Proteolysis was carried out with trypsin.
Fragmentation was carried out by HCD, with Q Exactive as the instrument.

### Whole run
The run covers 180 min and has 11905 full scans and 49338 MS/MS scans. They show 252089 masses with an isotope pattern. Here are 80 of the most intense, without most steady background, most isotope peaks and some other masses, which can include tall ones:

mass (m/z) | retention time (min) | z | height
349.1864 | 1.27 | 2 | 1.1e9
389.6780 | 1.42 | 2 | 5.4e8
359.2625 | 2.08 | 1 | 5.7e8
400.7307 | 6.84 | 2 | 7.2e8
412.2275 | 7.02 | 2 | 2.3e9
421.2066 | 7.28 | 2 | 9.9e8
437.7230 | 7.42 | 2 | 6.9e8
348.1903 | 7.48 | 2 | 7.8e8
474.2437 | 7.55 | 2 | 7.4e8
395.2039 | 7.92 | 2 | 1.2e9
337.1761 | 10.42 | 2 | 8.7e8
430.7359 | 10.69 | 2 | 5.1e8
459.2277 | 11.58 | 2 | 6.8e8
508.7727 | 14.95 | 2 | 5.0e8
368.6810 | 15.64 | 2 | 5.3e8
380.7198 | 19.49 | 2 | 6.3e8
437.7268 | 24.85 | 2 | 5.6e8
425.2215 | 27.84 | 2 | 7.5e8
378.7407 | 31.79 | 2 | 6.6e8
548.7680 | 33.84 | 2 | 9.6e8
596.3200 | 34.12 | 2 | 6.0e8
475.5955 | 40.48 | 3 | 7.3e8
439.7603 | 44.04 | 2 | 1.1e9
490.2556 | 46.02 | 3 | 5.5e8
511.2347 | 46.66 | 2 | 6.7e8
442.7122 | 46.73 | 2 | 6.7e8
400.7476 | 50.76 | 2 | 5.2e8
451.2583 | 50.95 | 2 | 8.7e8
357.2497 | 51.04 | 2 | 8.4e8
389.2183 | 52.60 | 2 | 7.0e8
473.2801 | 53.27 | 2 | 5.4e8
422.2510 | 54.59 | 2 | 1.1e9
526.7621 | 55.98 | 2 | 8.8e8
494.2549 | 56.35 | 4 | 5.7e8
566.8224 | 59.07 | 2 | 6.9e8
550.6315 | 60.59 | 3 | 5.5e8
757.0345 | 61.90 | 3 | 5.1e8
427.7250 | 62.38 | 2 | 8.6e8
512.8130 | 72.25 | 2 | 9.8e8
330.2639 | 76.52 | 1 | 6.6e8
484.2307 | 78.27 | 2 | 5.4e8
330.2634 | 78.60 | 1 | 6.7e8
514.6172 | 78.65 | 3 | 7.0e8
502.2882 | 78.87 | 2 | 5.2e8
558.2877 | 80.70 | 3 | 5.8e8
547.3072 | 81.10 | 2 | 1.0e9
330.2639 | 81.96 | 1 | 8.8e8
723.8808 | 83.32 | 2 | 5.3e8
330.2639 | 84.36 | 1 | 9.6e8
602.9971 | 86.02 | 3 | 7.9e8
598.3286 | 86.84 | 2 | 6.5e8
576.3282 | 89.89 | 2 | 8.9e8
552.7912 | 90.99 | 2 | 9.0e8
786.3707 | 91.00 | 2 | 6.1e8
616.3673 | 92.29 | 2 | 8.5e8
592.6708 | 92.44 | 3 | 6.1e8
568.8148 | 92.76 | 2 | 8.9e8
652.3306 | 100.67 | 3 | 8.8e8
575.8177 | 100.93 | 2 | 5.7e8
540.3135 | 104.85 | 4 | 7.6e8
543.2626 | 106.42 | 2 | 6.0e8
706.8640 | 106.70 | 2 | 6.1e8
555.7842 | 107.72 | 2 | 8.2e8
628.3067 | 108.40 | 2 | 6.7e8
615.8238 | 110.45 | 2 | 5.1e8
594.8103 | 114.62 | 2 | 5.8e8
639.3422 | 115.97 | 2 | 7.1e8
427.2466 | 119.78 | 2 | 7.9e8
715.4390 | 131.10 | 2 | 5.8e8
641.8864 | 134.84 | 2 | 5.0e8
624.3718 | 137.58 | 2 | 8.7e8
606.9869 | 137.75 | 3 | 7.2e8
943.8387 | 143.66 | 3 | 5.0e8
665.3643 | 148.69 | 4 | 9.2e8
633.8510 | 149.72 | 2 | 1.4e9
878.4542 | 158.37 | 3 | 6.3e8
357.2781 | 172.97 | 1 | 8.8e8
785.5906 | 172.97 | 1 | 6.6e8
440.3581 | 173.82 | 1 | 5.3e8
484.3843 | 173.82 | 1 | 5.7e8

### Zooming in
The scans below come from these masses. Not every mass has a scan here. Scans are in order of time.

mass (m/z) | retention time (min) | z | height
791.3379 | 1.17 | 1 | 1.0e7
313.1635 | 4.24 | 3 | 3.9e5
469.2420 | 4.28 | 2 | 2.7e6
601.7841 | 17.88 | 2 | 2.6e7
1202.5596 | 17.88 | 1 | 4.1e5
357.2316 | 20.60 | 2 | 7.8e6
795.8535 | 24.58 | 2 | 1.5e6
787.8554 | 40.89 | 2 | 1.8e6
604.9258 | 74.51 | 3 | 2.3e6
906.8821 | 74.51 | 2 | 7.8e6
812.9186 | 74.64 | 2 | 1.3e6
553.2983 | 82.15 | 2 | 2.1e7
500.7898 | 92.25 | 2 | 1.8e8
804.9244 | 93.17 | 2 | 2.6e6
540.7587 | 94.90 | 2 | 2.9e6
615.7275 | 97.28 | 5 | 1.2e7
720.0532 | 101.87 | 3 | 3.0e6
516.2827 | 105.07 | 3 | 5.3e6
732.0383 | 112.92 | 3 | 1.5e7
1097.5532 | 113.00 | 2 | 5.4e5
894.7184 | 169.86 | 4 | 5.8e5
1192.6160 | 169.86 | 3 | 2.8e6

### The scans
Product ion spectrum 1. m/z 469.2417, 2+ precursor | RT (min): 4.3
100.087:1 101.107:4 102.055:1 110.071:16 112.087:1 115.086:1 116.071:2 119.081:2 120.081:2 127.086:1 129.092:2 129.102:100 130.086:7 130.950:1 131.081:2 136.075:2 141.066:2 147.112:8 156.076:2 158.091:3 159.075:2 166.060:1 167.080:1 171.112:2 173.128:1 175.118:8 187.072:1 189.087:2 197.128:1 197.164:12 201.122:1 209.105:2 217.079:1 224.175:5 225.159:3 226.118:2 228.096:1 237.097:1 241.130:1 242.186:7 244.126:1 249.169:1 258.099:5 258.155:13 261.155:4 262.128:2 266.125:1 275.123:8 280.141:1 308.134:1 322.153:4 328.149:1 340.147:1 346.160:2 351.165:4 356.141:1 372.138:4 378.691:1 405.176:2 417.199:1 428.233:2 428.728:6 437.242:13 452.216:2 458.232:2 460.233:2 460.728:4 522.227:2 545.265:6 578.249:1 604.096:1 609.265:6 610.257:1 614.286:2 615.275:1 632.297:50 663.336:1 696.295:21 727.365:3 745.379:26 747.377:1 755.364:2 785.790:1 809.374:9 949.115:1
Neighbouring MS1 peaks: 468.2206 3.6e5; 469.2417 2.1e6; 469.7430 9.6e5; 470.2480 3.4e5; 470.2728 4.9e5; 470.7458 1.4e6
Best hit: KLSSAEM(ox)R
Conf.: very high
Peak identities: y6-64 at 632.297, y7-64 at 745.379, y6 at 696.295, y2-64 at 258.155, precursor-64(2+) at 437.242, y7 at 809.374, y1 at 175.118, b2 at 242.186, y5-64 at 545.265, y5 at 609.265, b2-18 at 224.175, a1 at 101.107, y2 at 322.153, precursor-17(2+) at 460.728, b2-17 at 225.159, y1-17 at 158.091, precursor-18(2+) at 460.233, y4 at 522.227, y4-64 at 458.232, imm(E) at 102.055, imm(R-17) at 112.087

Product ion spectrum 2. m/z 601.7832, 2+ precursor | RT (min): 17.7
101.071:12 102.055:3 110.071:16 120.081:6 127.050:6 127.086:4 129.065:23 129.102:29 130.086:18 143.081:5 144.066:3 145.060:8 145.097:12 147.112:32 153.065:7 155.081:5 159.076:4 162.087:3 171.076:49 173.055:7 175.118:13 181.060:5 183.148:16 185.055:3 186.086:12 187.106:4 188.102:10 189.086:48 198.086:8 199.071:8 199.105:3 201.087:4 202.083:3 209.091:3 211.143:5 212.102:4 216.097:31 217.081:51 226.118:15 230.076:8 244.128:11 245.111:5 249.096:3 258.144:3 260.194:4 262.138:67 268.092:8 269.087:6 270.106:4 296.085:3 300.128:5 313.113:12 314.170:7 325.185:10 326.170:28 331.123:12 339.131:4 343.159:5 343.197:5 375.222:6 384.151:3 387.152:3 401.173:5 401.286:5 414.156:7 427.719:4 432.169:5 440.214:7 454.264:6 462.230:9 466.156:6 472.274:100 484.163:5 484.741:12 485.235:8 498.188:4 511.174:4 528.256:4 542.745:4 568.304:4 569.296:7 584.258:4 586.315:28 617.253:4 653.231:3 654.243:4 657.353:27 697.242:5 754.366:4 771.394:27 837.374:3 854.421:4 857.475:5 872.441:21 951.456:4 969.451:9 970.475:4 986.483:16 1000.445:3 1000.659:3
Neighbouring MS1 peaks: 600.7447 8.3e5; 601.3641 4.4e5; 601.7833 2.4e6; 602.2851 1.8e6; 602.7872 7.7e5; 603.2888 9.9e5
Best hit: TDNTNANPIDK
Conf.: very high
Peak identities: y4 at 472.274, y2 at 262.138, b2 at 217.081, a2 at 189.086, y1 at 147.112, internal NT at 216.097, y1-18 at 129.102, internal PID at 326.170, y5 at 586.315, y7 at 771.394, y6 at 657.353, y8 at 872.441, y1-17 at 130.086, y9 at 986.483, internal PI-28 at 183.148, internal NA at 186.086, y9-18(2+) at 484.741, b3-18 at 313.113, b3 at 331.123, y2-18 at 244.128, internal NT-28 at 188.102, internal NPI at 325.185, y9-17 at 969.451, internal NT-18 at 198.086, internal DN at 230.076, b2-18 at 199.071, y9-17(2+) at 485.235, b4-18 at 414.156, internal NPID at 440.214, y4-18 at 454.264, y3 at 375.222, internal PI at 211.143, internal NTNA at 401.173, b4 at 432.169, y2-17 at 245.111, internal NAN at 300.128, y10-17(2+) at 542.745, b6 at 617.253, y7-17 at 754.366, y8-18(2+) at 427.719, y5-18 at 568.304, internal NP at 212.102

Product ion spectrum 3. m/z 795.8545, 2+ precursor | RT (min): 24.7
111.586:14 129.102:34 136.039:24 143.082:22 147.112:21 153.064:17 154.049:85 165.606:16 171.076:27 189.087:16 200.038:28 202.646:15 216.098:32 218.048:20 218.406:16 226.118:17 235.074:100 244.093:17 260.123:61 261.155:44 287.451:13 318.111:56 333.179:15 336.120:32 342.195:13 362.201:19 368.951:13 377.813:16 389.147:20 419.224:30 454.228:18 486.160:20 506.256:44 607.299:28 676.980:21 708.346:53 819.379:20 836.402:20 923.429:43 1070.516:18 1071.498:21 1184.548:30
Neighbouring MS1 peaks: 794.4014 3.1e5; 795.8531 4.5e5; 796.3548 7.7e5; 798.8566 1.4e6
Best hit: SM(ox)TANFSQTTSGTGGK
Conf.: very high
Peak identities: b2 at 235.074, b3-18 at 318.111, y8 at 708.346, y6 at 506.256, y3 at 261.155, y10 at 923.429, y1-18 at 129.102, internal SQ at 216.098, b3 at 336.120, y12 at 1184.548, y5 at 419.224, y7 at 607.299, b2-64 at 171.076, y1 at 147.112, y9-17 at 819.379, b4-18 at 389.147, y9 at 836.402, y4 at 362.201, y11 at 1070.516, internal TS at 189.087

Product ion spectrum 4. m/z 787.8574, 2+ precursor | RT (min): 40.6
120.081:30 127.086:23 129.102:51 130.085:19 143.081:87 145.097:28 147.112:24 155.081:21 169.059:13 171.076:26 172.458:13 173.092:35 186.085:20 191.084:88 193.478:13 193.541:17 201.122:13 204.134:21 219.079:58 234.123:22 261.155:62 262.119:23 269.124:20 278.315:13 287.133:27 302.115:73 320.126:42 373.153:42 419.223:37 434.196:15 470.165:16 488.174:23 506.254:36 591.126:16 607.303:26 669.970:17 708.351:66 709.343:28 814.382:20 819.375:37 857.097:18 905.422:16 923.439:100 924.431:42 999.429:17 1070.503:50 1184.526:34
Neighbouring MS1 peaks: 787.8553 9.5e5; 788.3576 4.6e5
Relative to scan 3, the neutral mass is about 15.99 Da lighter. Shared peaks include scan 3's y1, y3, y5, y6, y7, y8, y10 and y11. Moved by the same mass: scan 3's b2 to 219.079, b3 to 320.126.
Best hit: SMTANFSQTTSGTGGK
Conf.: very high
Peak identities: y10 at 923.439, a2 at 191.084, b3-18 at 302.115, y8 at 708.351, y3 at 261.155, b2 at 219.079, y1-18 at 129.102, y11 at 1070.503, b4-18 at 373.153, b3 at 320.126, y5 at 419.223, y9-17 at 819.375, y6 at 506.254, internal TA at 173.092, imm(F) at 120.081, internal TA-28 at 145.097, internal TAN at 287.133, y7 at 607.303, y1 at 147.112, internal NF at 262.119, b5-17 at 488.174, internal NF-28 at 234.123, internal TA-18 at 155.081, y2 at 204.134, internal TAN-18 at 269.124, internal AN at 186.085, y1-17 at 130.085, y10-18 at 905.422

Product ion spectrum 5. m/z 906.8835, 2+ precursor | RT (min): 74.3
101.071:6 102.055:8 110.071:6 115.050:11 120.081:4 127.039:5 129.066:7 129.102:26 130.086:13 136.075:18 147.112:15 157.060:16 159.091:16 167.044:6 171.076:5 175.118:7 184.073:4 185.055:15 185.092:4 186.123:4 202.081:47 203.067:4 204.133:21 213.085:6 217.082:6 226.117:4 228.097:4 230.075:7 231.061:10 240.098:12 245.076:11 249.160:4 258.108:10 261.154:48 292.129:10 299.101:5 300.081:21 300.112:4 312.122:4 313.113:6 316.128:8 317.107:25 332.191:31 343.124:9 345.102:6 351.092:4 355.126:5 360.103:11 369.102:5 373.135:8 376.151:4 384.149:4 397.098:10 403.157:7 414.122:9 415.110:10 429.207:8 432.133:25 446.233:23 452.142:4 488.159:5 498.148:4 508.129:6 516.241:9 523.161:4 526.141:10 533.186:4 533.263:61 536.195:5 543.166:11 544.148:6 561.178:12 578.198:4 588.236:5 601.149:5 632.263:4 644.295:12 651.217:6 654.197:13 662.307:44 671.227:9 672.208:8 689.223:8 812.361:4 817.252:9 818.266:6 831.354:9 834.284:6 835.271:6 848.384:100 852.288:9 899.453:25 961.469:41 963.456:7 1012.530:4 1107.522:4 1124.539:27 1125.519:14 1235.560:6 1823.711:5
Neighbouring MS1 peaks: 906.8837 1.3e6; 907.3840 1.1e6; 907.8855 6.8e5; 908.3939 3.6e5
Best hit: SNDDEQYIWESNAGGK
Conf.: very high
Peak identities: y8 at 848.384, y6 at 533.263, y3 at 261.154, b2 at 202.081, y7 at 662.307, y9 at 961.469, y4 at 332.191, y10 at 1124.539, y1-18 at 129.102, b3 at 317.107, b4 at 432.133, y5 at 446.233, y2 at 204.133, b3-17 at 300.081, imm(Y) at 136.075, imm(W) at 159.091, b2-17 at 185.055, y1 at 147.112, y1-17 at 130.086, b5 at 561.178, internal EQ-18 at 240.098, y7-18 at 644.295, internal DE at 245.076, internal DDE at 360.103, internal GG at 115.050, b5-18 at 543.166, b4-17 at 415.110, internal DD at 231.061, internal QY at 292.129, internal EQ at 258.108, b7 at 852.288, y8-17 at 831.354, y6-17 at 516.241, b6-18 at 671.227, b4-18 at 414.122, b6-17 at 672.208, y5-17 at 429.207, internal WE at 316.128, imm(E) at 102.055, internal DEQ at 373.135, internal ND at 230.075, internal WES at 403.157, internal AG at 129.066, b7-17 at 835.271, internal ES at 217.082, b5-17 at 544.148, b7-18 at 834.284, internal NDD at 345.102, imm(Q) at 101.071, y11-17 at 1235.560, internal DDEQ at 488.159, internal DEQY at 536.195, y2-18 at 186.123, b2-18 at 184.073, internal DD-28 at 203.067

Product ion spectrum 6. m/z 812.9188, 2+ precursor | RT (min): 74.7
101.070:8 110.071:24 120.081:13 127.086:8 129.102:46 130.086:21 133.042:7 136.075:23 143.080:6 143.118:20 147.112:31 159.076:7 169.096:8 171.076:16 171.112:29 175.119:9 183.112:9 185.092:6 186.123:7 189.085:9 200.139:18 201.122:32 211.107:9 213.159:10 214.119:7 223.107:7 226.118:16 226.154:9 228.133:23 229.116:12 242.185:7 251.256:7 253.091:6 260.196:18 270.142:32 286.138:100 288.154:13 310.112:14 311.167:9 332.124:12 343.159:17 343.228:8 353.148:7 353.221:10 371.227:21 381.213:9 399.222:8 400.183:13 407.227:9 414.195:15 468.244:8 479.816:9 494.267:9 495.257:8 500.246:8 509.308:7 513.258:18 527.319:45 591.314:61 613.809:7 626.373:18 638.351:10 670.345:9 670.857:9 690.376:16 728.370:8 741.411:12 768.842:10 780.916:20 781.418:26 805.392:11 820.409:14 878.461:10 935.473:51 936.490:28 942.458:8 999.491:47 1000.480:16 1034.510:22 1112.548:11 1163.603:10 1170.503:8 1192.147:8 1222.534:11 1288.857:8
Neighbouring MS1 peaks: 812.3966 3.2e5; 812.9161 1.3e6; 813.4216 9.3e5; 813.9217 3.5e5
Best hit: VADINIGHDVPSM(ox)LK
Conf.: very high
Peak identities: b3 at 286.138, y5 at 591.314, b9 at 935.473, y9 at 999.491, y1-18 at 129.102, y5-64 at 527.319, y1 at 147.112, b2 at 171.112, precursor-64(2+)+i at 781.418, imm(H) at 110.071, b10 at 1034.510, a4 at 371.227, y1-17 at 130.086, a2 at 143.118, precursor-64(2+) at 780.916, b5 at 513.258, y2 at 260.196, internal DIN at 343.159, y6 at 690.376, internal ADIN at 414.195, b8 at 820.409, internal GHD at 310.112, y7-64 at 741.411, internal PSM(ox) at 332.124, y7 at 805.392, y10 at 1112.548, y8-64 at 878.461, y12-64(2+) at 638.351, y3 at 407.227, y4 at 494.267, y12(2+) at 670.345, b4-18 at 381.213, b4 at 399.222, y9(2+) at 500.246, b5-18 at 495.257, y8 at 942.458, y11(2+) at 613.809, y2-18 at 242.185

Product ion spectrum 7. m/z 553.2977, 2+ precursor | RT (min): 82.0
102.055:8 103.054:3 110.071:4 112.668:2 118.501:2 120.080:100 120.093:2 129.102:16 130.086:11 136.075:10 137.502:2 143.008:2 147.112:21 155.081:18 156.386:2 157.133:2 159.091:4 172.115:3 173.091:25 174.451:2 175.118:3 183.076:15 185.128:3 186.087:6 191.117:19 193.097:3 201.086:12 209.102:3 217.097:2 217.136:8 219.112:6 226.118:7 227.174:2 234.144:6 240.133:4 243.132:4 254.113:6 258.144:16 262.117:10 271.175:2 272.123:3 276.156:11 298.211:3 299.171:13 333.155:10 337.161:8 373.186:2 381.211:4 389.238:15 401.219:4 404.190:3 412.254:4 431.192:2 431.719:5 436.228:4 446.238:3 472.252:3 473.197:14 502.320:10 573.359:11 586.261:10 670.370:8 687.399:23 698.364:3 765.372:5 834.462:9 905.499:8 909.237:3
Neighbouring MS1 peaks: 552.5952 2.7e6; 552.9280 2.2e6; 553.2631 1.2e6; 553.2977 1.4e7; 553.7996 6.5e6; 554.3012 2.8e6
Best hit: EAAFNALLEK
Conf.: very high
Peak identities: imm(F) at 120.080, a2 at 173.091, y6 at 687.399, y1 at 147.112, internal AF-28 at 191.117, y1-18 at 129.102, y2-18 at 258.144, y3 at 389.238, b2-18 at 183.076, internal NAL at 299.171, b2 at 201.086, y5 at 573.359, y2 at 276.156, y1-17 at 130.086, y4 at 502.320, b6-18 at 586.261, internal FN at 262.117, internal AFN at 333.155, y7 at 834.462, y6-17 at 670.370, y8 at 905.499, a1 at 102.055, internal NA at 186.087, b3-18 at 254.113, internal AF at 219.112, internal LE at 243.132, internal NALL at 412.254, internal AL at 185.128, internal AAFN at 404.190, internal ALL at 298.211, b3 at 272.123, internal FNAL at 446.238, internal LL at 227.174, internal AL-28 at 157.133

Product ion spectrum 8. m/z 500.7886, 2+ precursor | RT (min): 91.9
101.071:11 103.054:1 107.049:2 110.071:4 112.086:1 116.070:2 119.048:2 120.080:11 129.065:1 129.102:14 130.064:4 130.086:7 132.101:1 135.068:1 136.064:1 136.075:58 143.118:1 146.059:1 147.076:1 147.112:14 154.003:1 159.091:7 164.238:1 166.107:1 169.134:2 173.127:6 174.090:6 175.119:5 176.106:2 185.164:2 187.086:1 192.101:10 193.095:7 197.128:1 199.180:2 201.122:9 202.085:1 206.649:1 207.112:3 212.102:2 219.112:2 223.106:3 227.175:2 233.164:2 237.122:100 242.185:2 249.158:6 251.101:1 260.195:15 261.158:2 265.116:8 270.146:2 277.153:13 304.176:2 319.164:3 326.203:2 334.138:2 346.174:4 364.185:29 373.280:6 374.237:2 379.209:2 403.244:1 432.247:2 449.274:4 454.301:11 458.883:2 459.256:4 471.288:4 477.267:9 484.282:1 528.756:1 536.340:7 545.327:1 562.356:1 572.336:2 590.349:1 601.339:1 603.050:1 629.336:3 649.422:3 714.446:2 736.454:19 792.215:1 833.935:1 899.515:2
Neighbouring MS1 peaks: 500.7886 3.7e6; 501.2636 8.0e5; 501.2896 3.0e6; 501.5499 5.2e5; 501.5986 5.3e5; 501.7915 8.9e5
Best hit: TYSLYLLK
Conf.: very high
Peak identities: a2 at 237.122, imm(Y) at 136.075, internal YSL at 364.185, y6 at 736.454, y2 at 260.195, y1-18 at 129.102, y1 at 147.112, internal LY at 277.153, internal SL at 201.122, internal SLYL at 477.267, b2 at 265.116, y1-17 at 130.086, y4 at 536.340, internal SL-28 at 173.127, y3 at 373.280, internal LY-28 at 249.158, internal YSL-18 at 346.174, internal YS-28 at 223.106, y5 at 649.422, internal LL-28 at 199.180, b3-18 at 334.138, y7 at 899.515, y2-18 at 242.185, internal LL at 227.175, internal YS at 251.101

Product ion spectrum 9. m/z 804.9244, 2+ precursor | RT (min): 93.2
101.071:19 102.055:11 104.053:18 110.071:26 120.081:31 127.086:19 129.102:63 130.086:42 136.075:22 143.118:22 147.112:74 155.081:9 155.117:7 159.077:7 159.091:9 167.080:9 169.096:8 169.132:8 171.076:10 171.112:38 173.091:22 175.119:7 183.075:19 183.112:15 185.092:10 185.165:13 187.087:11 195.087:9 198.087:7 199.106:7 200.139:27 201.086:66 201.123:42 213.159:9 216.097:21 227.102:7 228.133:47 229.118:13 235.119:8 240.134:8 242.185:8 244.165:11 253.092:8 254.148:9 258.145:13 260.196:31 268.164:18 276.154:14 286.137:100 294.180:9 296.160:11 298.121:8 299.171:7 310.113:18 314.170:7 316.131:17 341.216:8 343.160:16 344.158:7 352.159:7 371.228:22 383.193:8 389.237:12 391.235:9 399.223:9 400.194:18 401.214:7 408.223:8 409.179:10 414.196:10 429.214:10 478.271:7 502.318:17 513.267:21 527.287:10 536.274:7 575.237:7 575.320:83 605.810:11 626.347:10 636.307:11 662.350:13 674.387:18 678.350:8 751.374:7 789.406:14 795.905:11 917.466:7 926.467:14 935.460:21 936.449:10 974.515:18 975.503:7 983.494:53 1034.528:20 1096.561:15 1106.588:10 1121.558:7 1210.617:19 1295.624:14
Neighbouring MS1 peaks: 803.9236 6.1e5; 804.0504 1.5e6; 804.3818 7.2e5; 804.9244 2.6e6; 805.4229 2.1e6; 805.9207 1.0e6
Compared with scan 6, the neutral mass is about 15.99 Da lighter. Shared peaks include scan 6's b2, b3, b4, b5, b9, b10, y1 and y2. Shifted by that mass: that scan's y3 to 391.235, y4 to 478.271, y5 to 575.320, y6 to 674.387, y7 to 789.406.
Best hit: VADINIGHDVPSMLK
Conf.: very high
Peak identities: b3 at 286.137, y5 at 575.320, y1 at 147.112, y1-18 at 129.102, y9 at 983.494, internal IN at 228.133, internal DI-28 at 201.123, y1-17 at 130.086, b2 at 171.112, y2 at 260.196, internal IN-28 at 200.139, imm(H) at 110.071, a4 at 371.228, a2 at 143.118, b9 at 935.460, b5 at 513.267, b10 at 1034.528, y11 at 1210.617, y6 at 674.387, internal GHD at 310.113, imm(M) at 104.053, internal PSM at 316.131, internal DIN at 343.160, y10 at 1096.561, y8 at 926.467, y7 at 789.406, a3 at 258.145, internal DI at 229.118, y12(2+) at 662.350, y11(2+) at 605.810, precursor-18(2+) at 795.905, b6 at 626.347, internal PSML at 429.214, internal PS at 185.092, internal GHDV at 409.179, internal ADIN at 414.196, b4 at 399.223, internal GH at 195.087, y3 at 391.235, internal PS-18 at 167.080, internal PSM-18 at 298.121, internal HD at 253.092, internal INI at 341.216, y2-18 at 242.185, y4 at 478.271, internal HDV at 352.159, b9-18 at 917.466
Probably mixed in: EAISSFGNDSVLIEK, 2+, precursor 804.91. Ions: b2 at 201.086, y2 at 276.154, b3 at 314.170, y3 at 389.237, y4 at 502.318, y9 at 974.515

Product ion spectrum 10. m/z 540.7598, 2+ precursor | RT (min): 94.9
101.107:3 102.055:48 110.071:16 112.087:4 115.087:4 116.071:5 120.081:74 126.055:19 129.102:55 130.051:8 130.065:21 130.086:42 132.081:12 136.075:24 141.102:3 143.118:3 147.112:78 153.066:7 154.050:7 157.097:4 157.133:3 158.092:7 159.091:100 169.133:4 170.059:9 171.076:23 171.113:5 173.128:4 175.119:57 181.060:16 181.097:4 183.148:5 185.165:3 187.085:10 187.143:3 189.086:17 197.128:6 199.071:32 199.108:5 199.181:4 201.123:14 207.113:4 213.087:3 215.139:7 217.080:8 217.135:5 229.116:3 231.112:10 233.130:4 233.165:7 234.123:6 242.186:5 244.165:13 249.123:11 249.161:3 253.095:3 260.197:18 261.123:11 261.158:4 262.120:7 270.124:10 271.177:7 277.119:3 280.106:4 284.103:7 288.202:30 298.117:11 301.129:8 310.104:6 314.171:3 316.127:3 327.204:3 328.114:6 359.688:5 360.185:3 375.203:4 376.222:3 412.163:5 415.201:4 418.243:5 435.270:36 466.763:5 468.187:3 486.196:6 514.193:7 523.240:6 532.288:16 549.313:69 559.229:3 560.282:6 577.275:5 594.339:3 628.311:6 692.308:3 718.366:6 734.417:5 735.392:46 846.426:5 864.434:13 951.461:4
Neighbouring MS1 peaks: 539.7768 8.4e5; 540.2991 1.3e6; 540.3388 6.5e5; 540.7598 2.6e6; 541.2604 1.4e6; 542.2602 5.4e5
Best hit: ESEWNFLR
Conf.: very high
Peak identities: imm(W) at 159.091, imm(F) at 120.081, y4 at 549.313, y1 at 175.119, a1 at 102.055, y5 at 735.392, y3 at 435.270, b2-18 at 199.071, y2 at 288.202, a2 at 189.086, y4-17 at 532.288, y6 at 864.434, internal EW-18 at 298.117, b2 at 217.080, internal WN at 301.129, y1-17 at 158.092, b4-18 at 514.193, internal FL-28 at 233.165, y2-17 at 271.177, y5-17 at 718.366, b3-18 at 328.114, y6-18 at 846.426, y5-17(2+) at 359.688, y3-17 at 418.243, internal FL at 261.158, internal NFL at 375.203, y7 at 951.461, imm(R-17) at 112.087, internal EW at 316.127

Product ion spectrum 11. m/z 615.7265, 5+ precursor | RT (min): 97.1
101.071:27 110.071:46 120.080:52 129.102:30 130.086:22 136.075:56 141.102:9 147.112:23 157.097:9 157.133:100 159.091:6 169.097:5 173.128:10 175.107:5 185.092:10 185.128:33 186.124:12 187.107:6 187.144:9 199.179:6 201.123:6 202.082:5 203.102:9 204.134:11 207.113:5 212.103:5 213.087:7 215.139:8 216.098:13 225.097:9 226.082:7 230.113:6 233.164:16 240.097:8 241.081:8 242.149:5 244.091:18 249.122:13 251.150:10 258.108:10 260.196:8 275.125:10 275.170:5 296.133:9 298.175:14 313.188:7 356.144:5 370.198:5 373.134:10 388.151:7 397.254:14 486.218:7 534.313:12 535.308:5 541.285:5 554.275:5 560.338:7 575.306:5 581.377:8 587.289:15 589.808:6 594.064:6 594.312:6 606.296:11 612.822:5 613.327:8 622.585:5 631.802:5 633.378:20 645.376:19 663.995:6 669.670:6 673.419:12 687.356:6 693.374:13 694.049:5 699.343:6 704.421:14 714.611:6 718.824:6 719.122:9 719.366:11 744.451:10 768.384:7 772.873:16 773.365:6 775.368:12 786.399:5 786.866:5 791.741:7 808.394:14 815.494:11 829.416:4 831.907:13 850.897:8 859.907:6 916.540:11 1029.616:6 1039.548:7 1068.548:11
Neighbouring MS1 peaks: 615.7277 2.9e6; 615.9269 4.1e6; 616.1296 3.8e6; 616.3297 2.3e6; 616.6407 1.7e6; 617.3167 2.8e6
Best hit: unidentified

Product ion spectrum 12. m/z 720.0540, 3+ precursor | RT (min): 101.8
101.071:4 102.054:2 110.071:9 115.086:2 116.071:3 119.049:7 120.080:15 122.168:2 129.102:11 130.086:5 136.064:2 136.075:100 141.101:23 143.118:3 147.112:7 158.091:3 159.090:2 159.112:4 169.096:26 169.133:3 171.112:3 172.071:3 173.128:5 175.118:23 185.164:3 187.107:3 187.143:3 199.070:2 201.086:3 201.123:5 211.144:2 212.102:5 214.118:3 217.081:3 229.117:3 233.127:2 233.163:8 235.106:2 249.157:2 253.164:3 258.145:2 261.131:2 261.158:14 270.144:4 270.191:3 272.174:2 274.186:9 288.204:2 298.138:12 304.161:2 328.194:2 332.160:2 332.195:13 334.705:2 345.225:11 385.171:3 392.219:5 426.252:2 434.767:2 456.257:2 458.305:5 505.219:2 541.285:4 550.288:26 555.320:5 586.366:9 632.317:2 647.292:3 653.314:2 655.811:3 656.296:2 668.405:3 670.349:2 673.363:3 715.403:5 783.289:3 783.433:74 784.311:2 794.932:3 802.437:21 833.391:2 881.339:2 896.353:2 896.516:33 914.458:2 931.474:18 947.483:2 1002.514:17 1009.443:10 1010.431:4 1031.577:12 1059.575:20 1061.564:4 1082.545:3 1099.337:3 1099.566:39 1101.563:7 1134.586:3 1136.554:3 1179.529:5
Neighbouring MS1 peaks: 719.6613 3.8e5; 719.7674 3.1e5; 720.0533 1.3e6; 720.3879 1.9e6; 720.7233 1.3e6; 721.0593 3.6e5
Best hit: LRGEVLDIYPAESEQLAVR
Conf.: very high
Peak identities: imm(Y) at 136.075, b7 at 783.433, y10 at 1099.566, b8 at 896.516, y10(2+) at 550.288, internal PA at 169.096, y1 at 175.118, internal PA-28 at 141.101, y7 at 802.437, b9 at 1059.575, y8 at 931.474, y9 at 1002.514, internal PAE at 298.138, a9 at 1031.577, y3 at 345.225, y5 at 586.366, y2 at 274.186, y6 at 715.403, internal EV-28 at 201.123, b5 at 555.320, b7(2+) at 392.219, y4 at 458.305, imm(Q) at 101.071, y10-18(2+) at 541.285, internal AV-28 at 143.118, y1-17 at 158.091, internal EV at 229.117, internal AV at 171.112, b6 at 668.405, b2-17 at 253.164, internal ES at 217.081, y10-17 at 1082.545, internal PAES at 385.171, b2 at 270.191, internal AE at 201.086, internal ES-18 at 199.070, imm(E) at 102.054, b4 at 456.257, y8-17 at 914.458, internal YPA at 332.160, y3-17 at 328.194, b12-17(2+) at 670.349, b6(2+) at 334.705

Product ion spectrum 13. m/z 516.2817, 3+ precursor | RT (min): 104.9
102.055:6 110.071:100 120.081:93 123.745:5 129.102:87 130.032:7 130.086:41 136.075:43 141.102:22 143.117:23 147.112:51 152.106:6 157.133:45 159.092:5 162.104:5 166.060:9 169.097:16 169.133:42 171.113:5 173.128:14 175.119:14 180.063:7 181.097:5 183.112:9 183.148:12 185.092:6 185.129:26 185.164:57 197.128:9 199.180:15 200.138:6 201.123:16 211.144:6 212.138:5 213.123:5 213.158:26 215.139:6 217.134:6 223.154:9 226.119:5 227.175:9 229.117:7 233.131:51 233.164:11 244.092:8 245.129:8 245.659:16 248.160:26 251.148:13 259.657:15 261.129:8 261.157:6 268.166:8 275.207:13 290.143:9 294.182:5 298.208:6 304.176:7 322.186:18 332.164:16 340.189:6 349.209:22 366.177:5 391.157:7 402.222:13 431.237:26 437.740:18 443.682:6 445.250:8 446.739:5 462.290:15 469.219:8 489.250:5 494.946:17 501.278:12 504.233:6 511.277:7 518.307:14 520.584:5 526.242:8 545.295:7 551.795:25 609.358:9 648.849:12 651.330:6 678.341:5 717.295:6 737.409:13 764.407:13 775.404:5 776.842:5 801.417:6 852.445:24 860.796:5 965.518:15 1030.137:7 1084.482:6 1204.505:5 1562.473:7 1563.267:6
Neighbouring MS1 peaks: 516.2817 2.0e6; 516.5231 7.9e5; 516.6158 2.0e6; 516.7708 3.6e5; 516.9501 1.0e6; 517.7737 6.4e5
Best hit: M(ox)IAIHLDGAFLTTK
Conf.: very high
Peak identities: imm(H) at 110.071, imm(F) at 120.081, y1-18 at 129.102, y1 at 147.112, a2 at 233.131, y1-17 at 130.086, y2 at 248.160, y10(2+) at 551.795, y8 at 852.445, y3 at 349.209, internal AIH at 322.186, precursor-64(3+) at 494.946, b3 at 332.164, y9 at 965.518, y4 at 462.290, b5-64 at 518.307, y7 at 737.409, b2-64 at 197.128, y5 at 609.358, b4 at 445.250, internal DGA at 244.092, b3-64 at 268.166, b2 at 261.129, internal DGAF at 391.157, internal HLD at 366.177

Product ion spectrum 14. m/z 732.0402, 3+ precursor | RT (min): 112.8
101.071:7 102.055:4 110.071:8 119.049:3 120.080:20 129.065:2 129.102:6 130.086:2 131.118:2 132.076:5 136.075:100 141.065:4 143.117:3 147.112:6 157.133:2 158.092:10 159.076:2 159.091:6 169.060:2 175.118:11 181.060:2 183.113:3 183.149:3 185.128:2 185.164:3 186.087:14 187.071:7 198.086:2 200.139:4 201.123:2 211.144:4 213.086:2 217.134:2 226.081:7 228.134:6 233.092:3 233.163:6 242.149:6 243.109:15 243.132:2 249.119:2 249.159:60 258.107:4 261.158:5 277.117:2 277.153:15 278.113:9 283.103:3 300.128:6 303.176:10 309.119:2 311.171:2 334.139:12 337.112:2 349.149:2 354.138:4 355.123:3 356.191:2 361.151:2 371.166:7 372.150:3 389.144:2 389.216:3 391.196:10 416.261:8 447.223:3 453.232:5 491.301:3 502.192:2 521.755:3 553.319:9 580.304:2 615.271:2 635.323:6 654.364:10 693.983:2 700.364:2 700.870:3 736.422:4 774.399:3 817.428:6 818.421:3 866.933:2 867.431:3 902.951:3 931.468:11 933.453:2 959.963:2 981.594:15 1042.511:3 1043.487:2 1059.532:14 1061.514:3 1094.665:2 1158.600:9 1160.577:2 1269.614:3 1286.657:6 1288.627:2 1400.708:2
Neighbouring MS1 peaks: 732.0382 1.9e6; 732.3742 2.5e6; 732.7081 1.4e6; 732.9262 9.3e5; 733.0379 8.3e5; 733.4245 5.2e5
Best hit: LYNAGEFLQVQNYTHLQR
Conf.: very high
Peak identities: imm(Y) at 136.075, a2 at 249.159, imm(F) at 120.080, internal QN at 243.109, b2 at 277.153, y8 at 1059.532, internal NA at 186.087, internal GEF at 334.139, y1 at 175.118, y7 at 931.468, y5 at 654.364, y1-17 at 158.092, b3 at 391.196, y2 at 303.176, y4 at 553.319, y9 at 1158.600, internal YN at 278.113, imm(H) at 110.071, y3 at 416.261, imm(Q) at 101.071, internal GE at 187.071, y10 at 1286.657, internal QV at 228.134, y10-17(2+) at 635.323, internal FL-28 at 233.163, internal LQ at 242.149, y6 at 817.428, internal FL at 261.158, internal AGE at 258.107, internal QV-28 at 200.139, imm(E) at 102.055, y8-17 at 1042.511, y10-17 at 1269.614, y14(2+)+i at 867.431, internal FLQ at 389.216, y8-17(2+) at 521.755, internal GEFL at 447.223, internal NAGE at 372.150, y14(2+) at 866.933, internal AG at 129.065, internal GE-18 at 169.060, internal EF at 277.117, internal YNA at 349.149, internal GE-28 at 159.076, internal QVQ at 356.191

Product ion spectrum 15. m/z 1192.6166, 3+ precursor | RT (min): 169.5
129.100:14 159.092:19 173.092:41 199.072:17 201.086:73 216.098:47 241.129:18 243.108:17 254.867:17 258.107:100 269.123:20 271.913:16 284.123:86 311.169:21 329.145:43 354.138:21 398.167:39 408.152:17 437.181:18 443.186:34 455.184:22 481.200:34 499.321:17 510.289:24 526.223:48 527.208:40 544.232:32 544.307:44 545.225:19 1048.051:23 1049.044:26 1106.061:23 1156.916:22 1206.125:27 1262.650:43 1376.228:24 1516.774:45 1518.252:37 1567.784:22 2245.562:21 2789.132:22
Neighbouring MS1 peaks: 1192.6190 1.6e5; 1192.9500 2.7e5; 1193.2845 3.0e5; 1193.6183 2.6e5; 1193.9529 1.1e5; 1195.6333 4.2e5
Best hit: AEGANTPADLLITVDGGNLWQAAQENILRPVNSK
Conf.: low
Peak identities: b3 at 258.107, internal PAD at 284.123, b2 at 201.086, b6-18 at 526.223, internal NT at 216.098, b29(2+) at 1516.774, y5 at 544.307, b4 at 329.145, a2 at 173.092, b6-17 at 527.208, b5 at 443.186, b6 at 544.232, internal PADLL at 510.289, y19(2+) at 1048.051, internal PVN at 311.169, imm(W) at 159.092, internal GAN at 243.108

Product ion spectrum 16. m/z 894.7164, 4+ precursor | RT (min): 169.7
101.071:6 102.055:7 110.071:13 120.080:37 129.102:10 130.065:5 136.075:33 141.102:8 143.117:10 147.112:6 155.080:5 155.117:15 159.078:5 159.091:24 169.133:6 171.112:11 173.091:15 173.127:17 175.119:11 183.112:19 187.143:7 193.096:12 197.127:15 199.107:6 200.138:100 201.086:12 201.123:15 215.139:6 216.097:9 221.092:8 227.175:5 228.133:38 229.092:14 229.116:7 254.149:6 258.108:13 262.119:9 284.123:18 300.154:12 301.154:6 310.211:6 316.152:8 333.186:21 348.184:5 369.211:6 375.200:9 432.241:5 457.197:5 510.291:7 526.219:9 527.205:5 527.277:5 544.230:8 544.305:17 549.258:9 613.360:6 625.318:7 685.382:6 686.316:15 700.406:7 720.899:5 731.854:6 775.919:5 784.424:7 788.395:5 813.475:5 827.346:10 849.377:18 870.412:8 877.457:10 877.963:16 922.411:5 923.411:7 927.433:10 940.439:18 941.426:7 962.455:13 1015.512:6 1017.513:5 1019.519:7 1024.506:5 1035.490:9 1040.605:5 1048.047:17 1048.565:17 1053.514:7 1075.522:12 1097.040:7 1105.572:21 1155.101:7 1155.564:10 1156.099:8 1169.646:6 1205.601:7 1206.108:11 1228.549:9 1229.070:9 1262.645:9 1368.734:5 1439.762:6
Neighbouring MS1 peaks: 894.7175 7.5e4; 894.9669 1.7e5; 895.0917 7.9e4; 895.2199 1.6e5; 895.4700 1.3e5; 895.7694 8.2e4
Best hit: AEGANTPADLLITVDGGNLWQAAQENILRPVNSK
Conf.: very high
Peak identities: imm(W) at 159.091, y20(2+) at 1105.572, b10 at 940.439, internal PAD at 284.123, y19(2+) at 1048.047, y5 at 544.305, y15(2+)+i at 877.963, a2 at 173.091, internal GGN at 229.092, b3 at 258.108, b2 at 201.086, internal ADL at 300.154, y22(2+)+i at 1206.108, y1-18 at 129.102, y15(2+) at 877.457, b9 at 827.346, b6-18 at 526.219, b11-18 at 1035.490, b6 at 544.230, y14(2+) at 784.424, y18(2+) at 1019.519, internal PADLL at 510.291, b11 at 1053.514, y21(2+) at 1155.101, b10-17 at 923.411, y20-17(2+) at 1097.040, imm(E) at 102.055, y22(2+) at 1205.601, y6 at 700.406, y1 at 147.112, y13 at 1439.762, imm(Q) at 101.071, y10 at 1169.646, b10-18 at 922.411, y14-17(2+) at 775.919, y5-17 at 527.277, y12 at 1368.734, y7 at 813.475, y3 at 348.184, y9 at 1040.605, b6-17 at 527.205

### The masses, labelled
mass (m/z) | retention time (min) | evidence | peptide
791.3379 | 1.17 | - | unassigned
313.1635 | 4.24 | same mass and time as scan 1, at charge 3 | KLSSAEM(ox)R
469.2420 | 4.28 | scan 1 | KLSSAEM(ox)R
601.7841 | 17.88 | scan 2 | TDNTNANPIDK
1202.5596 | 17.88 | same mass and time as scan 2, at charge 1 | TDNTNANPIDK
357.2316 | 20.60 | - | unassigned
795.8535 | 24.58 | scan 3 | SM(ox)TANFSQTTSGTGGK
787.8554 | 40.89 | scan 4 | SMTANFSQTTSGTGGK
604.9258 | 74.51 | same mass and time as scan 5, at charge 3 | SNDDEQYIWESNAGGK
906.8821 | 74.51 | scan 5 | SNDDEQYIWESNAGGK
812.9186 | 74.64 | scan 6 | VADINIGHDVPSM(ox)LK
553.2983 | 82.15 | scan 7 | EAAFNALLEK
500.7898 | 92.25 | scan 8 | TYSLYLLK
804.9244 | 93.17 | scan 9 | VADINIGHDVPSMLK
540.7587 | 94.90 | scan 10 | ESEWNFLR
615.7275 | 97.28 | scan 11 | unassigned
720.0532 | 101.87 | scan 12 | LRGEVLDIYPAESEQLAVR
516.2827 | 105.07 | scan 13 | M(ox)IAIHLDGAFLTTK
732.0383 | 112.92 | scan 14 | LYNAGEFLQVQNYTHLQR
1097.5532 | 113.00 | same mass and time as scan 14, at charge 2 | LYNAGEFLQVQNYTHLQR
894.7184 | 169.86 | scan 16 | AEGANTPADLLITVDGGNLWQAAQENILRPVNSK
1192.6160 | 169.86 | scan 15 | AEGANTPADLLITVDGGNLWQAAQENILRPVNSK (uncertain)